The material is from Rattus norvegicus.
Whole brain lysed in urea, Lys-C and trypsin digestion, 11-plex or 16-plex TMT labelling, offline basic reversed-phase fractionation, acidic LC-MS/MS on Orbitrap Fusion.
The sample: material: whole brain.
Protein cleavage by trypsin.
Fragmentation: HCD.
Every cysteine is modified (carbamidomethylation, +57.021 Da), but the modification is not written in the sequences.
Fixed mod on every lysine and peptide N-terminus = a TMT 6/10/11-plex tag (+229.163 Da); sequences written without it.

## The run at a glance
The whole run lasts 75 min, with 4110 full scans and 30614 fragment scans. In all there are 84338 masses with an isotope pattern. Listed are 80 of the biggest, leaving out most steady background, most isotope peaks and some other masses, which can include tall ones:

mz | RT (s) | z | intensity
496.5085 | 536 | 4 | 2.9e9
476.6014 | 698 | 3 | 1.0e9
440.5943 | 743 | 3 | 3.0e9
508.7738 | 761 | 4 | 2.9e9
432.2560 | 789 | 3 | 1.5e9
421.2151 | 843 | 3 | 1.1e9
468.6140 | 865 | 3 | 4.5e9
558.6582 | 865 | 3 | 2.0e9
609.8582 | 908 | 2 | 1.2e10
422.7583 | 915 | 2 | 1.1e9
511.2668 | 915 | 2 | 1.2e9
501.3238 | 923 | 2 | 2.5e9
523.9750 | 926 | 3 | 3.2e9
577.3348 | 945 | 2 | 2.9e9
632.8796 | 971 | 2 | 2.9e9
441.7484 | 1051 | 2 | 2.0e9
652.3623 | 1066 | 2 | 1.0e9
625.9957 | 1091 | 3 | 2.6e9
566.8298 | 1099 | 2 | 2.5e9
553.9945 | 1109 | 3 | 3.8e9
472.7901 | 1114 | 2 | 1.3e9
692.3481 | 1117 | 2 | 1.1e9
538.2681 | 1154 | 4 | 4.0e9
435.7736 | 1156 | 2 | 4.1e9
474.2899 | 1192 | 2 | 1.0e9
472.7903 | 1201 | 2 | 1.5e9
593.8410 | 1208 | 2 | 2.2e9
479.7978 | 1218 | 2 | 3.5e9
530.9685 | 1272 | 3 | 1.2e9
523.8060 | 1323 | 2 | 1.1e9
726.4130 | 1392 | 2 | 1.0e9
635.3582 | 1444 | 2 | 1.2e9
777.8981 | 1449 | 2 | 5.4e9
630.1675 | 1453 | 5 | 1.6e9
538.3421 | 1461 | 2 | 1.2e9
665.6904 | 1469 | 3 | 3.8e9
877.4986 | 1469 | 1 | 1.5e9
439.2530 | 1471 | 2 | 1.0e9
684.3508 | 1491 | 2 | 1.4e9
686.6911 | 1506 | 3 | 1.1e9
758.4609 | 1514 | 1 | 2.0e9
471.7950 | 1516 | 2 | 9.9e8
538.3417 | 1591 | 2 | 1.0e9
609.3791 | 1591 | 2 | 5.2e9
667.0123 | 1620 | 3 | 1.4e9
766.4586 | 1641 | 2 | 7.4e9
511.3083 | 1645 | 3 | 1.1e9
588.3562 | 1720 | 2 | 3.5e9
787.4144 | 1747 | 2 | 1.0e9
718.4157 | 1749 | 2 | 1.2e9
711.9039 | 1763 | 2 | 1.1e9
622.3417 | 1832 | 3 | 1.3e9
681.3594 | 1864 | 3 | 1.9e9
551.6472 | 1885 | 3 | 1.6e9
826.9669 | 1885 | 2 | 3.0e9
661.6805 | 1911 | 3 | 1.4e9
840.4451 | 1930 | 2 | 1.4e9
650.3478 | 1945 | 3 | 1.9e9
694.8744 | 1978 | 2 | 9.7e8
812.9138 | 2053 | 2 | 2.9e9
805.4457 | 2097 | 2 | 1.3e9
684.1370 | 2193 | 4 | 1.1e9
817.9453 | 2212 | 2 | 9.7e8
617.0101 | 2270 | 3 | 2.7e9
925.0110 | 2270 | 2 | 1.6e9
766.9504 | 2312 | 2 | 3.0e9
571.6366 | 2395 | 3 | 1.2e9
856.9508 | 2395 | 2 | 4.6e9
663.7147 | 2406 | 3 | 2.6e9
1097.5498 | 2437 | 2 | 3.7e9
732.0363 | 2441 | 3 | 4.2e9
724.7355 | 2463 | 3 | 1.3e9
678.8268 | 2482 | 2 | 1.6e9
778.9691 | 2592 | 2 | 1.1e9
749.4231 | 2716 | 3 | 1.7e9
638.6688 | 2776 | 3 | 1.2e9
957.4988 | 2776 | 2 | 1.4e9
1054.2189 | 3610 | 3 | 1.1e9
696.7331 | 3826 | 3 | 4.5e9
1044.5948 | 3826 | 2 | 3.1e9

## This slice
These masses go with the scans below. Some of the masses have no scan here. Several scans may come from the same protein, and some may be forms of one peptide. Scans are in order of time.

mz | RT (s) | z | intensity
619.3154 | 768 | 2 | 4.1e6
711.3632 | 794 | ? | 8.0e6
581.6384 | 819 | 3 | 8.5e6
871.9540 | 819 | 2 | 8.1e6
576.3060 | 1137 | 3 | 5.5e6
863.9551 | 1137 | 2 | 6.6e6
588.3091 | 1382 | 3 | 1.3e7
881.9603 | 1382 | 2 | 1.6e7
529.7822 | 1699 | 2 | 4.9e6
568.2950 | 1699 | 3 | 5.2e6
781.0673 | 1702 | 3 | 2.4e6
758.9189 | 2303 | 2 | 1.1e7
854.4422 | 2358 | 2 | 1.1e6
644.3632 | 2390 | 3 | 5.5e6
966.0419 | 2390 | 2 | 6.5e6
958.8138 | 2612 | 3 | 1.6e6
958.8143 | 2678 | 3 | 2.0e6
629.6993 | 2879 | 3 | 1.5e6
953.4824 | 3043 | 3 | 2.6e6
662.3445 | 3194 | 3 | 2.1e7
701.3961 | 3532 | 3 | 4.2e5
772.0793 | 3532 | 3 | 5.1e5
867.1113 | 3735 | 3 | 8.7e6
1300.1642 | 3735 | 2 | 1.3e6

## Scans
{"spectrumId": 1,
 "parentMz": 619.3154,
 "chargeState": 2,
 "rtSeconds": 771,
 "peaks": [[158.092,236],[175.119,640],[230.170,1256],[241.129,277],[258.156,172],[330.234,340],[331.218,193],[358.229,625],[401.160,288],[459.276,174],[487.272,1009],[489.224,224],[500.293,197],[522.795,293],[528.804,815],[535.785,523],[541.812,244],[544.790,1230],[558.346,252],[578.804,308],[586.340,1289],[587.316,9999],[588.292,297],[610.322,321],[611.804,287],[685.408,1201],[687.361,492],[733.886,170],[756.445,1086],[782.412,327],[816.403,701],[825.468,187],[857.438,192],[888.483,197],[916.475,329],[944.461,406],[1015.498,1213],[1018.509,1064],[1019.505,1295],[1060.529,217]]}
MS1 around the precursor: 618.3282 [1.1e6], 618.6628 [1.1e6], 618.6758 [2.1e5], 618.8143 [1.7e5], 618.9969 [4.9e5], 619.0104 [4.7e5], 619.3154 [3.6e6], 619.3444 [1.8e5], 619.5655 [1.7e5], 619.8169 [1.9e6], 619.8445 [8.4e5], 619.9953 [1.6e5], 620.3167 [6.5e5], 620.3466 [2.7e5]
Candidate: QEVVACM(+15.99)R
Confidence in the match: 99%
Source protein: RCG47910, isoform CRA_a (rCG_47910, A6I0S5)
Peak annotations: 158.092 = y1-NH3; 175.119 = y1; 230.170 = intact tag; 258.156 = y2-CH4SO; 330.234 = a1; 358.229 = b1; 459.276 = a2; 487.272 = b2; 489.224 = y4-CH4SO; 558.346 = a3; 586.340 = b3; 587.316 = precursor-CH4SO^2; 588.292 = y5-CH4SO; 685.408 = b4; 687.361 = y6-CH4SO; 756.445 = b5; 816.403 = y7-CH4SO; 888.483 = a6; 916.475 = b6

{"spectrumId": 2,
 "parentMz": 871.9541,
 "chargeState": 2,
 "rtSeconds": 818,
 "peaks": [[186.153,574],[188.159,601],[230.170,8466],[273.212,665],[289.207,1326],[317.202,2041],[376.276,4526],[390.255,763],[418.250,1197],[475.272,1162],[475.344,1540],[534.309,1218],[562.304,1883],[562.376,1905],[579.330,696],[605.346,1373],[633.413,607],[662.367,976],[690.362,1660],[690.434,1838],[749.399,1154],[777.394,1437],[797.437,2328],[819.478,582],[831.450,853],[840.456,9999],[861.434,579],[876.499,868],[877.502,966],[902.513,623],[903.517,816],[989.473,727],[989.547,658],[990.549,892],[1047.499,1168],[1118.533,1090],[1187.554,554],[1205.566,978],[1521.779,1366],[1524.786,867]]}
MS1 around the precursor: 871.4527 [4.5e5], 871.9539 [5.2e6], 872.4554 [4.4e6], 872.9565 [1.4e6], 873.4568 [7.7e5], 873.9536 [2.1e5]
Candidate: STGSQSM(+15.99)EGASVK
Confidence in the match: 99%
Source protein: WASH complex subunit 2 (Washc2, Q80X08)
Peak annotations: 230.170 = intact tag; 289.207 = a1; 317.202 = b1; 376.276 = y1; 390.255 = a2; 418.250 = b2; 475.272 = b3; 475.344 = y2; 534.309 = a4; 562.304 = b4; 562.376 = y3; 633.413 = y4; 662.367 = a5; 690.362 = b5; 690.434 = y5; 749.399 = a6; 777.394 = b6; 819.478 = y6; 902.513 = y7-CH4SO; 989.473 = b8-CH4SO; 989.547 = y8-CH4SO

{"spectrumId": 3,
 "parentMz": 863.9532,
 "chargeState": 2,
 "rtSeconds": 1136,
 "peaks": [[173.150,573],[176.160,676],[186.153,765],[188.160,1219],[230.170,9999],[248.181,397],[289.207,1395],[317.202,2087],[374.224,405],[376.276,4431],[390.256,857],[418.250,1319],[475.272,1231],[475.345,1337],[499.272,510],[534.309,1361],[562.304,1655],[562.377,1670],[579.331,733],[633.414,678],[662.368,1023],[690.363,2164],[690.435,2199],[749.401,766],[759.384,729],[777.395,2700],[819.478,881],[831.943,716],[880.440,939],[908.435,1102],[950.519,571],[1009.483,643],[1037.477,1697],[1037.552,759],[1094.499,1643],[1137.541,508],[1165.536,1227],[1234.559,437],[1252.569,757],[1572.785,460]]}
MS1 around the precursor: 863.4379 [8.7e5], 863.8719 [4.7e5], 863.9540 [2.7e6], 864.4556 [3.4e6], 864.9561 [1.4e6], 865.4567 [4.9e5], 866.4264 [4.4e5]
Relative to scan 2, the neutral mass is about 16.00 Da lighter. The peaks in common include scan 2's b5, b6, y1, y2, y3, y4, y5 and y6.
Candidate: STGSQSMEGASVK
Confidence in the match: 99%
Source protein: WASH complex subunit 2 (Washc2, Q80X08)
Peak annotations: 230.170 = intact tag; 289.207 = a1; 317.202 = b1; 376.276 = y1; 390.256 = a2; 418.250 = b2; 475.272 = b3; 475.345 = y2; 534.309 = a4; 562.304 = b4; 562.377 = y3; 633.414 = y4; 662.368 = a5; 690.363 = b5; 690.435 = y5; 749.401 = a6; 759.384 = b6-H2O; 777.395 = b6; 819.478 = y6; 880.440 = a7; 908.435 = b7; 950.519 = y7; 1009.483 = a8; 1037.477 = b8; 1037.552 = y8; 1094.499 = b9; 1137.541 = a10; 1165.536 = b10; 1234.559 = b11-H2O; 1252.569 = b11

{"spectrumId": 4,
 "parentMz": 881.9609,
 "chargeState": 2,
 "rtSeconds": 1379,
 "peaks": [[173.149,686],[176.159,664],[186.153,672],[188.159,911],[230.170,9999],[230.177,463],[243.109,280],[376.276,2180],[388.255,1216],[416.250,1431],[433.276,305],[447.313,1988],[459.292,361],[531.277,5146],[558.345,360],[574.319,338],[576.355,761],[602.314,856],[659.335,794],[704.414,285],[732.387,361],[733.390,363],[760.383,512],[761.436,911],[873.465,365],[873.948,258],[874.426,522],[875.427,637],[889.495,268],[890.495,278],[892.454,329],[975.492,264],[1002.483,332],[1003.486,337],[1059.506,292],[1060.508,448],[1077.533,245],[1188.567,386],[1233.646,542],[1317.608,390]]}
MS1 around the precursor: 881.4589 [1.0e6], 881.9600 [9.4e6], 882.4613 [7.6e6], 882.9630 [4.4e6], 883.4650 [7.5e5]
Candidate: WDAGTNQGQEAK
Confidence in the match: 99%
Source protein: WASH complex subunit 2 (Washc2, Q80X08)
Peak annotations: 230.170 = intact tag; 243.109 = internal NQ; 376.276 = y1; 388.255 = a1; 416.250 = b1; 447.313 = y2; 531.277 = b2; 558.345 = y3-H2O; 574.319 = a3; 576.355 = y3; 602.314 = b3; 659.335 = b4; 704.414 = y4; 732.387 = a5; 760.383 = b5; 761.436 = y5; 874.426 = b6; 889.495 = y6; 890.495 = y6+i; 1002.483 = b7; 1003.486 = b7+i; 1059.506 = b8

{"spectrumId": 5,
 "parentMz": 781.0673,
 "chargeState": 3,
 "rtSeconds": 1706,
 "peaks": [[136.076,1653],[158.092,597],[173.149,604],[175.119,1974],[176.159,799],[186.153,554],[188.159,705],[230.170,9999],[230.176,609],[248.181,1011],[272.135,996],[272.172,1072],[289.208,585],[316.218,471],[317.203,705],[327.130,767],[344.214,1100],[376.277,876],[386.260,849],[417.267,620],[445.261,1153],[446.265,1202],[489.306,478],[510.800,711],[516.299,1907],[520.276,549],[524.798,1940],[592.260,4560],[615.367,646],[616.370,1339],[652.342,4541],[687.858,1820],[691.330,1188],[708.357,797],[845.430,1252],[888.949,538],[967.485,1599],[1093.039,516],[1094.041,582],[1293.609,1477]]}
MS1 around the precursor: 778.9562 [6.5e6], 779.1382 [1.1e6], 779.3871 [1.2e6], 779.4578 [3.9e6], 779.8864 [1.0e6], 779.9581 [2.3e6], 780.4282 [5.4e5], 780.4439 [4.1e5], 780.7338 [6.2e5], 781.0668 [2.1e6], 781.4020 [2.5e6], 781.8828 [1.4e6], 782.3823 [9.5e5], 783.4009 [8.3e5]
Candidate: SCDVKPNDTVDSLYNR
Confidence in the match: 99%
Source protein: 10-formyltetrahydrofolate dehydrogenase (Aldh1l2, A0A8I5ZRH3)
Peak annotations: 136.076 = Y immonium; 158.092 = y1-NH3; 175.119 = y1; 230.170 = intact tag; 272.135 = y2-NH3; 289.208 = a1; 317.203 = b1; 327.130 = internal PND; 524.798 = b5^2; 592.260 = b3; 652.342 = y5; 687.858 = b8^2; 691.330 = b4; 845.430 = b11^2; 888.949 = b12^2; 967.485 = y8; 1293.609 = y11

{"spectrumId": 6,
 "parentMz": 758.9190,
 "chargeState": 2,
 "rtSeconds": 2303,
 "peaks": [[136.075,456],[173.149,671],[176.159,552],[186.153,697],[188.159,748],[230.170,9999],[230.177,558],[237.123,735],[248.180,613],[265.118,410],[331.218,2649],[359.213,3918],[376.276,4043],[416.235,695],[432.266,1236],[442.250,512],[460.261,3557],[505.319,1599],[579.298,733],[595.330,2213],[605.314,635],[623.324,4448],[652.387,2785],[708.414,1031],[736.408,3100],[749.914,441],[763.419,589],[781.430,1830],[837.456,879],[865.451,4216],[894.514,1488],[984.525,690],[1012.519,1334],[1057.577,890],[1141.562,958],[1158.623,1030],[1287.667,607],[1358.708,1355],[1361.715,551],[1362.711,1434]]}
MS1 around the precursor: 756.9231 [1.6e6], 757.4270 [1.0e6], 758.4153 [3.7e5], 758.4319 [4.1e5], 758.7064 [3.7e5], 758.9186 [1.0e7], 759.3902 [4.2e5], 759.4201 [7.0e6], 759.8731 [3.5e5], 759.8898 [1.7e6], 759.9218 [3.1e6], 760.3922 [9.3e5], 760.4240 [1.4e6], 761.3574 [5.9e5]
Candidate: ETYLEFEK
Confidence in the match: 99%
Source protein: PH and SEC7 domain-containing protein 1 (Psd, Q9ESQ7)
Peak annotations: 136.075 = Y immonium; 230.170 = intact tag; 237.123 = internal TY-CO; 265.118 = internal TY; 331.218 = a1; 359.213 = b1; 376.276 = y1; 432.266 = a2; 442.250 = b2-H2O; 460.261 = b2; 505.319 = y2; 595.330 = a3; 605.314 = b3-H2O; 623.324 = b3; 652.387 = y3; 708.414 = a4; 736.408 = b4; 749.914 = precursor-H2O^2; 763.419 = y4-H2O; 781.430 = y4; 837.456 = a5; 865.451 = b5; 894.514 = y5; 984.525 = a6; 1012.519 = b6; 1057.577 = y6; 1141.562 = b7; 1158.623 = y7

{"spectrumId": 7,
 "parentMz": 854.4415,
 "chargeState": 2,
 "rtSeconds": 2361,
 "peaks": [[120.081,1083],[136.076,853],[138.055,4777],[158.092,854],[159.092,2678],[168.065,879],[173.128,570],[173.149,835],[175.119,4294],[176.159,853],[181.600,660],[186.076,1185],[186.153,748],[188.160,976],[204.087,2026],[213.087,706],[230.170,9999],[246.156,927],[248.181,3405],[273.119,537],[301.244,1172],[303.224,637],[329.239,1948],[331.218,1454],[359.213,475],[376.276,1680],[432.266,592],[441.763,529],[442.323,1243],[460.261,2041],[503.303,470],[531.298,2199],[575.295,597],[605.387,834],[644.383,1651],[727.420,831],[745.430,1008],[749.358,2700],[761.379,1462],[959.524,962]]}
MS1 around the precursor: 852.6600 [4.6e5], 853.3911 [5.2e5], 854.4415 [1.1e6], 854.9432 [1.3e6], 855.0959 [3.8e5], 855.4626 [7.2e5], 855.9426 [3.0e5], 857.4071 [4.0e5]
Candidate: TEALTVDSSWVDR
Confidence in the match: 99%
Source protein: Transmembrane protein 144 (Tmem144, A0ABK0KZK2)
Peak annotations: 158.092 = y1-NH3; 159.092 = W immonium; 175.119 = y1; 230.170 = intact tag; 273.119 = y2-NH3; 303.224 = a1; 331.218 = b1; 432.266 = a2; 460.261 = b2; 503.303 = a3; 531.298 = b3; 575.295 = y4; 644.383 = b4; 727.420 = b5-H2O; 745.430 = b5; 749.358 = y6; 959.524 = b7

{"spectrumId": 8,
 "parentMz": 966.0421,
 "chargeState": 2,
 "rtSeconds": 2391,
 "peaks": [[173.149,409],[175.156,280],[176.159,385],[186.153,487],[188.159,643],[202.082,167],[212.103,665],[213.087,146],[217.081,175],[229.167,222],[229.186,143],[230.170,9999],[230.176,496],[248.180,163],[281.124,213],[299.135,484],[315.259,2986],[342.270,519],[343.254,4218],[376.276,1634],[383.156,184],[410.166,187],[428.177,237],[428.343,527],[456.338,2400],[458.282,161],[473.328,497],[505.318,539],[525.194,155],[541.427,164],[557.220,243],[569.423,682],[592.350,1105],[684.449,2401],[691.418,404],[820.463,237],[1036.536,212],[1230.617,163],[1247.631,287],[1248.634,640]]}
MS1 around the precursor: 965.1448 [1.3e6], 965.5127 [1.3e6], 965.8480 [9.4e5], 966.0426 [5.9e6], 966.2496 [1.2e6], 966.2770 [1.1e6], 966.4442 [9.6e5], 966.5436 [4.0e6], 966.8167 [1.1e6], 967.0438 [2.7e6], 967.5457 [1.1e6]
Candidate: ILLDPNSEEVSEK
Confidence in the match: 99%
Source protein: RCG47910, isoform CRA_a (rCG_47910, A6I0S5)
Peak annotations: 202.082 = internal NS; 212.103 = internal PN; 213.087 = internal DP; 217.081 = internal SE; 230.170 = intact tag; 281.124 = internal PNS-H2O; 299.135 = internal PNS; 315.259 = a1; 343.254 = b1; 376.276 = y1; 428.177 = internal PNSE; 428.343 = a2; 456.338 = b2; 505.318 = y2; 541.427 = a3; 557.220 = internal PNSEE; 569.423 = b3; 592.350 = y3; 684.449 = b4; 691.418 = y4; 820.463 = y5; 1036.536 = y7; 1247.631 = y9

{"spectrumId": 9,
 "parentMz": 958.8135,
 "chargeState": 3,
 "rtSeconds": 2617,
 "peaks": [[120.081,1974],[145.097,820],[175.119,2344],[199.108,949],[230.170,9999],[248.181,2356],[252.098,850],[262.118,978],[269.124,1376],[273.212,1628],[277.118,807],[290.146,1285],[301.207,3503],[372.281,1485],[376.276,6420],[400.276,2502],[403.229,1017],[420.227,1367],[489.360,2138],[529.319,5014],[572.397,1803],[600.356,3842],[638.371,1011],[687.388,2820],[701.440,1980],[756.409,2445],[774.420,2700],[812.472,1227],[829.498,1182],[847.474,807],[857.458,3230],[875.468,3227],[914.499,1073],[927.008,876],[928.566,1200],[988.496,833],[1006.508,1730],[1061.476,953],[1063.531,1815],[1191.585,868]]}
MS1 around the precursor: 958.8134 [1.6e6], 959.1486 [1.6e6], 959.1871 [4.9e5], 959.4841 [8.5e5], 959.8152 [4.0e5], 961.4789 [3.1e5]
Candidate: AVEASSTMGQTAENFEVQEM(+15.99)LK
Confidence in the match: 99%
Source protein: Sperm antigen with calponin homology and coiled-coil domains 1 (Specc1, A0A0G2K5D7)
Peak annotations: 120.081 = F immonium; 230.170 = intact tag; 262.118 = internal NF; 273.212 = a1; 277.118 = internal FE; 301.207 = b1; 372.281 = a2; 376.276 = y1; 400.276 = b2; 489.360 = y2; 529.319 = b3; 572.397 = y3-CH4SO; 600.356 = b4; 687.388 = b5; 701.440 = y4-CH4SO; 756.409 = b6-H2O; 774.420 = b6; 829.498 = y5-CH4SO; 847.474 = a7; 857.458 = b7-H2O; 875.468 = b7; 928.566 = y6-CH4SO; 988.496 = b8-H2O; 1006.508 = b8; 1063.531 = b9; 1191.585 = b10

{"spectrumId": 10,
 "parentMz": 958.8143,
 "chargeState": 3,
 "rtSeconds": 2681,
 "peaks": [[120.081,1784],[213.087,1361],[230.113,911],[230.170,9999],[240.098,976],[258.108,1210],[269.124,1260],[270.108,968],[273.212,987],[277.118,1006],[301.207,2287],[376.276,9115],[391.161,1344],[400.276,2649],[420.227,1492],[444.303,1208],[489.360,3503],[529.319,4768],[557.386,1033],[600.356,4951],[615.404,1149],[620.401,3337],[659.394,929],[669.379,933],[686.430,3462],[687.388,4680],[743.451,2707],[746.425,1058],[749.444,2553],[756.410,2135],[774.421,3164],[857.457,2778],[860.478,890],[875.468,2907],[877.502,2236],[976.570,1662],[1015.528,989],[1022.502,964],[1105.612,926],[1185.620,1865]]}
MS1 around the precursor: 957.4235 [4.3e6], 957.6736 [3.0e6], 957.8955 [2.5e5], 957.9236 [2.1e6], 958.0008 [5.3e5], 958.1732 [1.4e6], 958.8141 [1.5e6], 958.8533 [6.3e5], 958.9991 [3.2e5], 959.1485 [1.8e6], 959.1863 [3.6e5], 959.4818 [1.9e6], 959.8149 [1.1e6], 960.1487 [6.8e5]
Same precursor as scan 9. A modification may sit on another residue here, which would move the fragments between the two sites. Recurring here: scan 9's b2, b3, b4, b5, b6, b7, y1 and y2.
Candidate: AVEASSTM(+15.99)GQTAENFEVQEMLK
Confidence in the match: 99%
Source protein: Sperm antigen with calponin homology and coiled-coil domains 1 (Specc1, A0A0G2K5D7)
Peak annotations: 120.081 = F immonium; 230.113 = internal QT; 230.170 = intact tag; 240.098 = internal QE-H2O; 258.108 = internal QE; 273.212 = a1; 277.118 = internal FE; 301.207 = b1; 376.276 = y1; 391.161 = internal ENF; 400.276 = b2; 489.360 = y2; 529.319 = b3; 600.356 = b4; 620.401 = y3; 659.394 = a5; 669.379 = b5-H2O; 687.388 = b5; 746.425 = a6; 749.444 = y4; 756.410 = b6-H2O; 774.421 = b6; 857.457 = b7-H2O; 860.478 = y5-NH3; 875.468 = b7; 877.502 = y5; 976.570 = y6; 1015.528 = b9-CH4SO; 1022.502 = b8; 1105.612 = y7

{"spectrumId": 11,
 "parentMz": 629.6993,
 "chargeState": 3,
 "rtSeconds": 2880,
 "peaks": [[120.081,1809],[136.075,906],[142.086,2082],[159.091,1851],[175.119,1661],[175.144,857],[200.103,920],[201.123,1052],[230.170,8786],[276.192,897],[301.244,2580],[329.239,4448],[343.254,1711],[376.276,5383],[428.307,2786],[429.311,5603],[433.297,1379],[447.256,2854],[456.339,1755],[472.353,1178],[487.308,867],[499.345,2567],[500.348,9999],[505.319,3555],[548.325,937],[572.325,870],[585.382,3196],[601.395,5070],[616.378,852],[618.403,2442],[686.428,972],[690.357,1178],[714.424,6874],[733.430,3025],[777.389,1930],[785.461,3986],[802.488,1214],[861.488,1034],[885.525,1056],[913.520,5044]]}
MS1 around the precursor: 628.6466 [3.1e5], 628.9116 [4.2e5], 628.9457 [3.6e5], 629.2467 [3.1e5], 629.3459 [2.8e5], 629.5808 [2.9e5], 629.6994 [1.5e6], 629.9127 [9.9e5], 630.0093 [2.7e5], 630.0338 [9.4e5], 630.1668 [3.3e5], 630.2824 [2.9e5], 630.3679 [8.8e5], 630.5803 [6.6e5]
Candidate: LLEEAQLQDLEK
Confidence in the match: 99%
Source protein: Midasin (Mdn1, A0A0G2K9L9)
Peak annotations: 230.170 = intact tag; 343.254 = b1; 376.276 = y1; 456.339 = b2; 487.308 = y2-H2O; 505.319 = y2; 585.382 = b3; 618.403 = y3; 686.428 = a4; 714.424 = b4; 733.430 = y4; 785.461 = b5; 861.488 = y5; 885.525 = a6; 913.520 = b6

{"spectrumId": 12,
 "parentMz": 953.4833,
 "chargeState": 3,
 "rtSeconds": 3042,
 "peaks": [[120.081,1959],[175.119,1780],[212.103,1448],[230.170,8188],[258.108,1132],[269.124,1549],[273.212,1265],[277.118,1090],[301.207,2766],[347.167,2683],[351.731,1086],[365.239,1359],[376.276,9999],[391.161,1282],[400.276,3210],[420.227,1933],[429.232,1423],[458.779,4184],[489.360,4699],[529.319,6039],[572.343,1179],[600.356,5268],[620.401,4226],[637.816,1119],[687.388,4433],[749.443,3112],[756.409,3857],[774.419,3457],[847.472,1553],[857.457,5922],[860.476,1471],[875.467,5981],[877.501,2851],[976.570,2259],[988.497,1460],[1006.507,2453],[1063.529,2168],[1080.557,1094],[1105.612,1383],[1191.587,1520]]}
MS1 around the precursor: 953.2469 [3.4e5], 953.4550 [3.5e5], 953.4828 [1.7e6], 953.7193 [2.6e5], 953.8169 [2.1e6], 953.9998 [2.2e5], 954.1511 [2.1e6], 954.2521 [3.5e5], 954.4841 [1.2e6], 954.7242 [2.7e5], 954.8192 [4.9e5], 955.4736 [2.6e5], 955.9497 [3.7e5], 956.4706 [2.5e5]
Relative to scan 9, the neutral mass is about 15.99 Da lighter. Shared peaks include that scan's b5, b6, b7, b8, b9, b10, y1 and y2.
Candidate: AVEASSTMGQTAENFEVQEMLK
Confidence in the match: 99%
Source protein: Sperm antigen with calponin homology and coiled-coil domains 1 (Specc1, A0A0G2K5D7)
Peak annotations: 120.081 = F immonium; 230.170 = intact tag; 258.108 = internal QE; 273.212 = a1; 277.118 = internal FE; 301.207 = b1; 376.276 = y1; 391.161 = internal ENF; 400.276 = b2; 489.360 = y2; 529.319 = b3; 600.356 = b4; 620.401 = y3; 687.388 = b5; 749.443 = y4; 756.409 = b6-H2O; 774.419 = b6; 847.472 = a7; 857.457 = b7-H2O; 860.476 = y5-NH3; 875.467 = b7; 877.501 = y5; 976.570 = y6; 988.497 = b8-H2O; 1006.507 = b8; 1063.529 = b9; 1105.612 = y7; 1191.587 = b10

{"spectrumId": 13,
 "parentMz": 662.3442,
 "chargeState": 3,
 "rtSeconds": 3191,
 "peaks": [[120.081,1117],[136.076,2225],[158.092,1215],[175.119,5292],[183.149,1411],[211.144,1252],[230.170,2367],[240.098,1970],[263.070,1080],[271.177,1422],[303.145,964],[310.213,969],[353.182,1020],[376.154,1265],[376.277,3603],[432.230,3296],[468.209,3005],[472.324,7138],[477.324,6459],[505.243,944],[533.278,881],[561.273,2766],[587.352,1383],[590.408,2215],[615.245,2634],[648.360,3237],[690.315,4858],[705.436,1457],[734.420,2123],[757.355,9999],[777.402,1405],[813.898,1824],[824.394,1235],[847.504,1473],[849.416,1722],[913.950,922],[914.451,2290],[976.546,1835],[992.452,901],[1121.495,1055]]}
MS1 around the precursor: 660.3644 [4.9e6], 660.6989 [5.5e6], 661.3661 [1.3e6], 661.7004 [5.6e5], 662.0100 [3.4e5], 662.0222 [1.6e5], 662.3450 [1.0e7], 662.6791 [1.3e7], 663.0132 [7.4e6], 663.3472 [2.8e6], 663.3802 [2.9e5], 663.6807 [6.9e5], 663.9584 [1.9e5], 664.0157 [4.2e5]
Candidate: SDEEYRELFDLALR
Confidence in the match: 99%
Source protein: Cytoplasmic FMR1-interacting protein (Cyfip2, A0A0G2JT63)
Peak annotations: 120.081 = F immonium; 136.076 = Y immonium; 158.092 = y1-NH3; 175.119 = y1; 230.170 = intact tag; 271.177 = y2-NH3; 432.230 = b2; 472.324 = y4; 505.243 = b6^2; 533.278 = a3; 561.273 = b3; 587.352 = y5; 648.360 = y10^2; 690.315 = b4; 734.420 = y6; 757.355 = b10^2; 777.402 = y12^2; 813.898 = b11^2; 847.504 = y7; 849.416 = b12^2; 976.546 = y8; 992.452 = b6-NH3; 1121.495 = b7-NH3

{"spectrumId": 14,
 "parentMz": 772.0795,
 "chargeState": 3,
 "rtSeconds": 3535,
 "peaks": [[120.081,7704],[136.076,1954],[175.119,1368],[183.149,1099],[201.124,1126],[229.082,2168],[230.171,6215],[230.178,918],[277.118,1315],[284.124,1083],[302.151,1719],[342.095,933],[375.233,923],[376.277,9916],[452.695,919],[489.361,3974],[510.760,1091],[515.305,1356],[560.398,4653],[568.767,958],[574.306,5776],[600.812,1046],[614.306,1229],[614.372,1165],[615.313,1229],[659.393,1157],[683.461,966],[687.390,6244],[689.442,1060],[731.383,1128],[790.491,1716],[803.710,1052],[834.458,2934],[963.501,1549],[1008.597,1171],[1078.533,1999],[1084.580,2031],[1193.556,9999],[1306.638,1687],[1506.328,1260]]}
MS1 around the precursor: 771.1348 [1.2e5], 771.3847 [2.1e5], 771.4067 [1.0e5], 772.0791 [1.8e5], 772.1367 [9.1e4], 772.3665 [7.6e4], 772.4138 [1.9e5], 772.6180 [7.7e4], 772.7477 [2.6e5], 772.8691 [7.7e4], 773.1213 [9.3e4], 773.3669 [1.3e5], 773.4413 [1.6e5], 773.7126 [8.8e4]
Candidate: TQDIFEDDIFATEAIK
Confidence in the match: 99%
Source protein: WASH complex subunit 2 (Washc2, Q80X08)
Peak annotations: 120.081 = F immonium; 230.171 = intact tag; 277.118 = internal FE; 376.277 = y1; 489.361 = y2; 560.398 = y3; 574.306 = b3; 659.393 = a4; 687.390 = b4; 689.442 = y4; 790.491 = y5; 834.458 = b5; 963.501 = b6; 1008.597 = y7; 1078.533 = b7; 1193.556 = b8; 1306.638 = b9

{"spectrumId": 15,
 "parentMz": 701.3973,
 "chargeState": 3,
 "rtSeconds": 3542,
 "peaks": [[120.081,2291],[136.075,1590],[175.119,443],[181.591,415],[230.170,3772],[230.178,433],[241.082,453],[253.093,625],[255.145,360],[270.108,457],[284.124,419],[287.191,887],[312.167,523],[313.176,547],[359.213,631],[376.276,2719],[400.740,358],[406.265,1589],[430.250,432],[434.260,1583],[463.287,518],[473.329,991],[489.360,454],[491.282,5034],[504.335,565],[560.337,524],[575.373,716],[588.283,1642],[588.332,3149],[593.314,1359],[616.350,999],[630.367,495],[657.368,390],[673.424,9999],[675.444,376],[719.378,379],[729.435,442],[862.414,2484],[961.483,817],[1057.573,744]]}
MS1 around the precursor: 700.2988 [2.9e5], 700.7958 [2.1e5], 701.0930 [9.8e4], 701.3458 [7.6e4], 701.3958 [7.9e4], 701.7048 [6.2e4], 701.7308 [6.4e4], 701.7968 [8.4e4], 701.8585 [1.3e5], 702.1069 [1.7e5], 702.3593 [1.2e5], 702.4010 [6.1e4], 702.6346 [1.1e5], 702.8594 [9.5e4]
Candidate: TVADLAAADLEEVAQK
Confidence in the match: 90%
Source protein: Ring finger and FYVE-like domain containing E3 ubiquitin protein ligase (Rad51d, A0A8L2Q4J8)
Peak annotations: 230.170 = intact tag; 376.276 = y1; 473.329 = a3; 504.335 = y2; 575.373 = y3; 616.350 = b4; 729.435 = b5; 1057.573 = b9

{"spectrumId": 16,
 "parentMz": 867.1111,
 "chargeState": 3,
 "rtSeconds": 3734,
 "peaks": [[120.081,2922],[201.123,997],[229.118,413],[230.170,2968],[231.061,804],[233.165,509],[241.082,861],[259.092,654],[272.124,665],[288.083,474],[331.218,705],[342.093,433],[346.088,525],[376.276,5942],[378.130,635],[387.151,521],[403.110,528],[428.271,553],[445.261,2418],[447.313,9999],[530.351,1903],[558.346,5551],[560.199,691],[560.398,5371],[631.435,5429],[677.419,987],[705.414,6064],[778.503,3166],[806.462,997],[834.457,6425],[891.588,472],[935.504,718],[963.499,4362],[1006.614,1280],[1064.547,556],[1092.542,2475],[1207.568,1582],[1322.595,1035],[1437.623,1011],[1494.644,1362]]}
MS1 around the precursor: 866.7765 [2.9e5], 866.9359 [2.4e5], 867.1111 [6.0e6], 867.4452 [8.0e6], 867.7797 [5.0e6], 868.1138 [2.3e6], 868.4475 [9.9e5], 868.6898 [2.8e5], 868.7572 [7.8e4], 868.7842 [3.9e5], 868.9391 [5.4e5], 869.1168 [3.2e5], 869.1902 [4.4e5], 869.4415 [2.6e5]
Candidate: TNLFEEEDDDGVDLFAIAK
Confidence in the match: 99%
Source protein: WASH complex subunit 2 (Washc2, Q80X08)
Peak annotations: 120.081 = F immonium; 201.123 = internal DL-CO; 229.118 = internal DL; 230.170 = intact tag; 231.061 = internal DD; 241.082 = internal EE-H2O; 259.092 = internal EE; 272.124 = internal DGV; 288.083 = internal DDG; 331.218 = b1; 346.088 = internal DDD; 376.276 = y1; 387.151 = internal DDGV; 403.110 = internal DDDG; 445.261 = b2; 447.313 = y2; 530.351 = a3; 558.346 = b3; 560.398 = y3; 631.435 = y4; 677.419 = a4; 705.414 = b4; 778.503 = y5; 806.462 = a5; 834.457 = b5; 891.588 = y6; 935.504 = a6; 963.499 = b6; 1006.614 = y7; 1064.547 = a7; 1092.542 = b7; 1207.568 = b8; 1322.595 = b9; 1437.623 = b10; 1494.644 = b11

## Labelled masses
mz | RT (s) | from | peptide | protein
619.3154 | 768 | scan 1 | QEVVACM(+15.99)R | RCG47910, isoform CRA_a (A6I0S5)
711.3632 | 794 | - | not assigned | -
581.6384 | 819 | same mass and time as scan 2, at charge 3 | STGSQSM(+15.99)EGASVK | Washc2
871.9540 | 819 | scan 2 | STGSQSM(+15.99)EGASVK | Washc2
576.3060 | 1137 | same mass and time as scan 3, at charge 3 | STGSQSMEGASVK | Washc2
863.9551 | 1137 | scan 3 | STGSQSMEGASVK | Washc2
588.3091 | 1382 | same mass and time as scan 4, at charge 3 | WDAGTNQGQEAK | Washc2
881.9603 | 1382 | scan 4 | WDAGTNQGQEAK | Washc2
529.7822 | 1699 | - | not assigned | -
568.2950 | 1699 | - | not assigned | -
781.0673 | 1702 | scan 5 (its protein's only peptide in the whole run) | SCDVKPNDTVDSLYNR | Aldh1l2 (rests on one peptide)
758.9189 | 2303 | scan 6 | ETYLEFEK | Psd
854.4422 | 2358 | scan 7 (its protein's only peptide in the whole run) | TEALTVDSSWVDR | Tmem144 (rests on one peptide)
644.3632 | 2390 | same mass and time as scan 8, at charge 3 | ILLDPNSEEVSEK | RCG47910, isoform CRA_a (A6I0S5)
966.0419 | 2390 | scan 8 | ILLDPNSEEVSEK | RCG47910, isoform CRA_a (A6I0S5)
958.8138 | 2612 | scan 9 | AVEASSTMGQTAENFEVQEM(+15.99)LK | Specc1
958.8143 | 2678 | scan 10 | AVEASSTM(+15.99)GQTAENFEVQEMLK | Specc1
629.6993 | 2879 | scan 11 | LLEEAQLQDLEK | Mdn1
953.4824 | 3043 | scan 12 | AVEASSTMGQTAENFEVQEMLK | Specc1
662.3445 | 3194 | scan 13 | SDEEYRELFDLALR | Cyfip2
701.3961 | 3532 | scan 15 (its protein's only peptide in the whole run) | TVADLAAADLEEVAQK | Rad51d (rests on one peptide)
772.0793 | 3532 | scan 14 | TQDIFEDDIFATEAIK | Washc2
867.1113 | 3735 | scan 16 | TNLFEEEDDDGVDLFAIAK | Washc2
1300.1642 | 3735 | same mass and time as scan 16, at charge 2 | TNLFEEEDDDGVDLFAIAK | Washc2

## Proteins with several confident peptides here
- Scans 1 and 8: 2 peptides of RCG47910, isoform CRA_a (rCG_47910, A6I0S5). These scans cover residues 179-186 and 424-436 of its 1239 residues.
- Scans 2, 3, 4, 14 and 16: 4 peptides of WASH complex subunit 2 (Washc2, Q80X08). These scans cover residues 637-648, 653-671, 1127-1139 and 1217-1232 of its 1328 residues.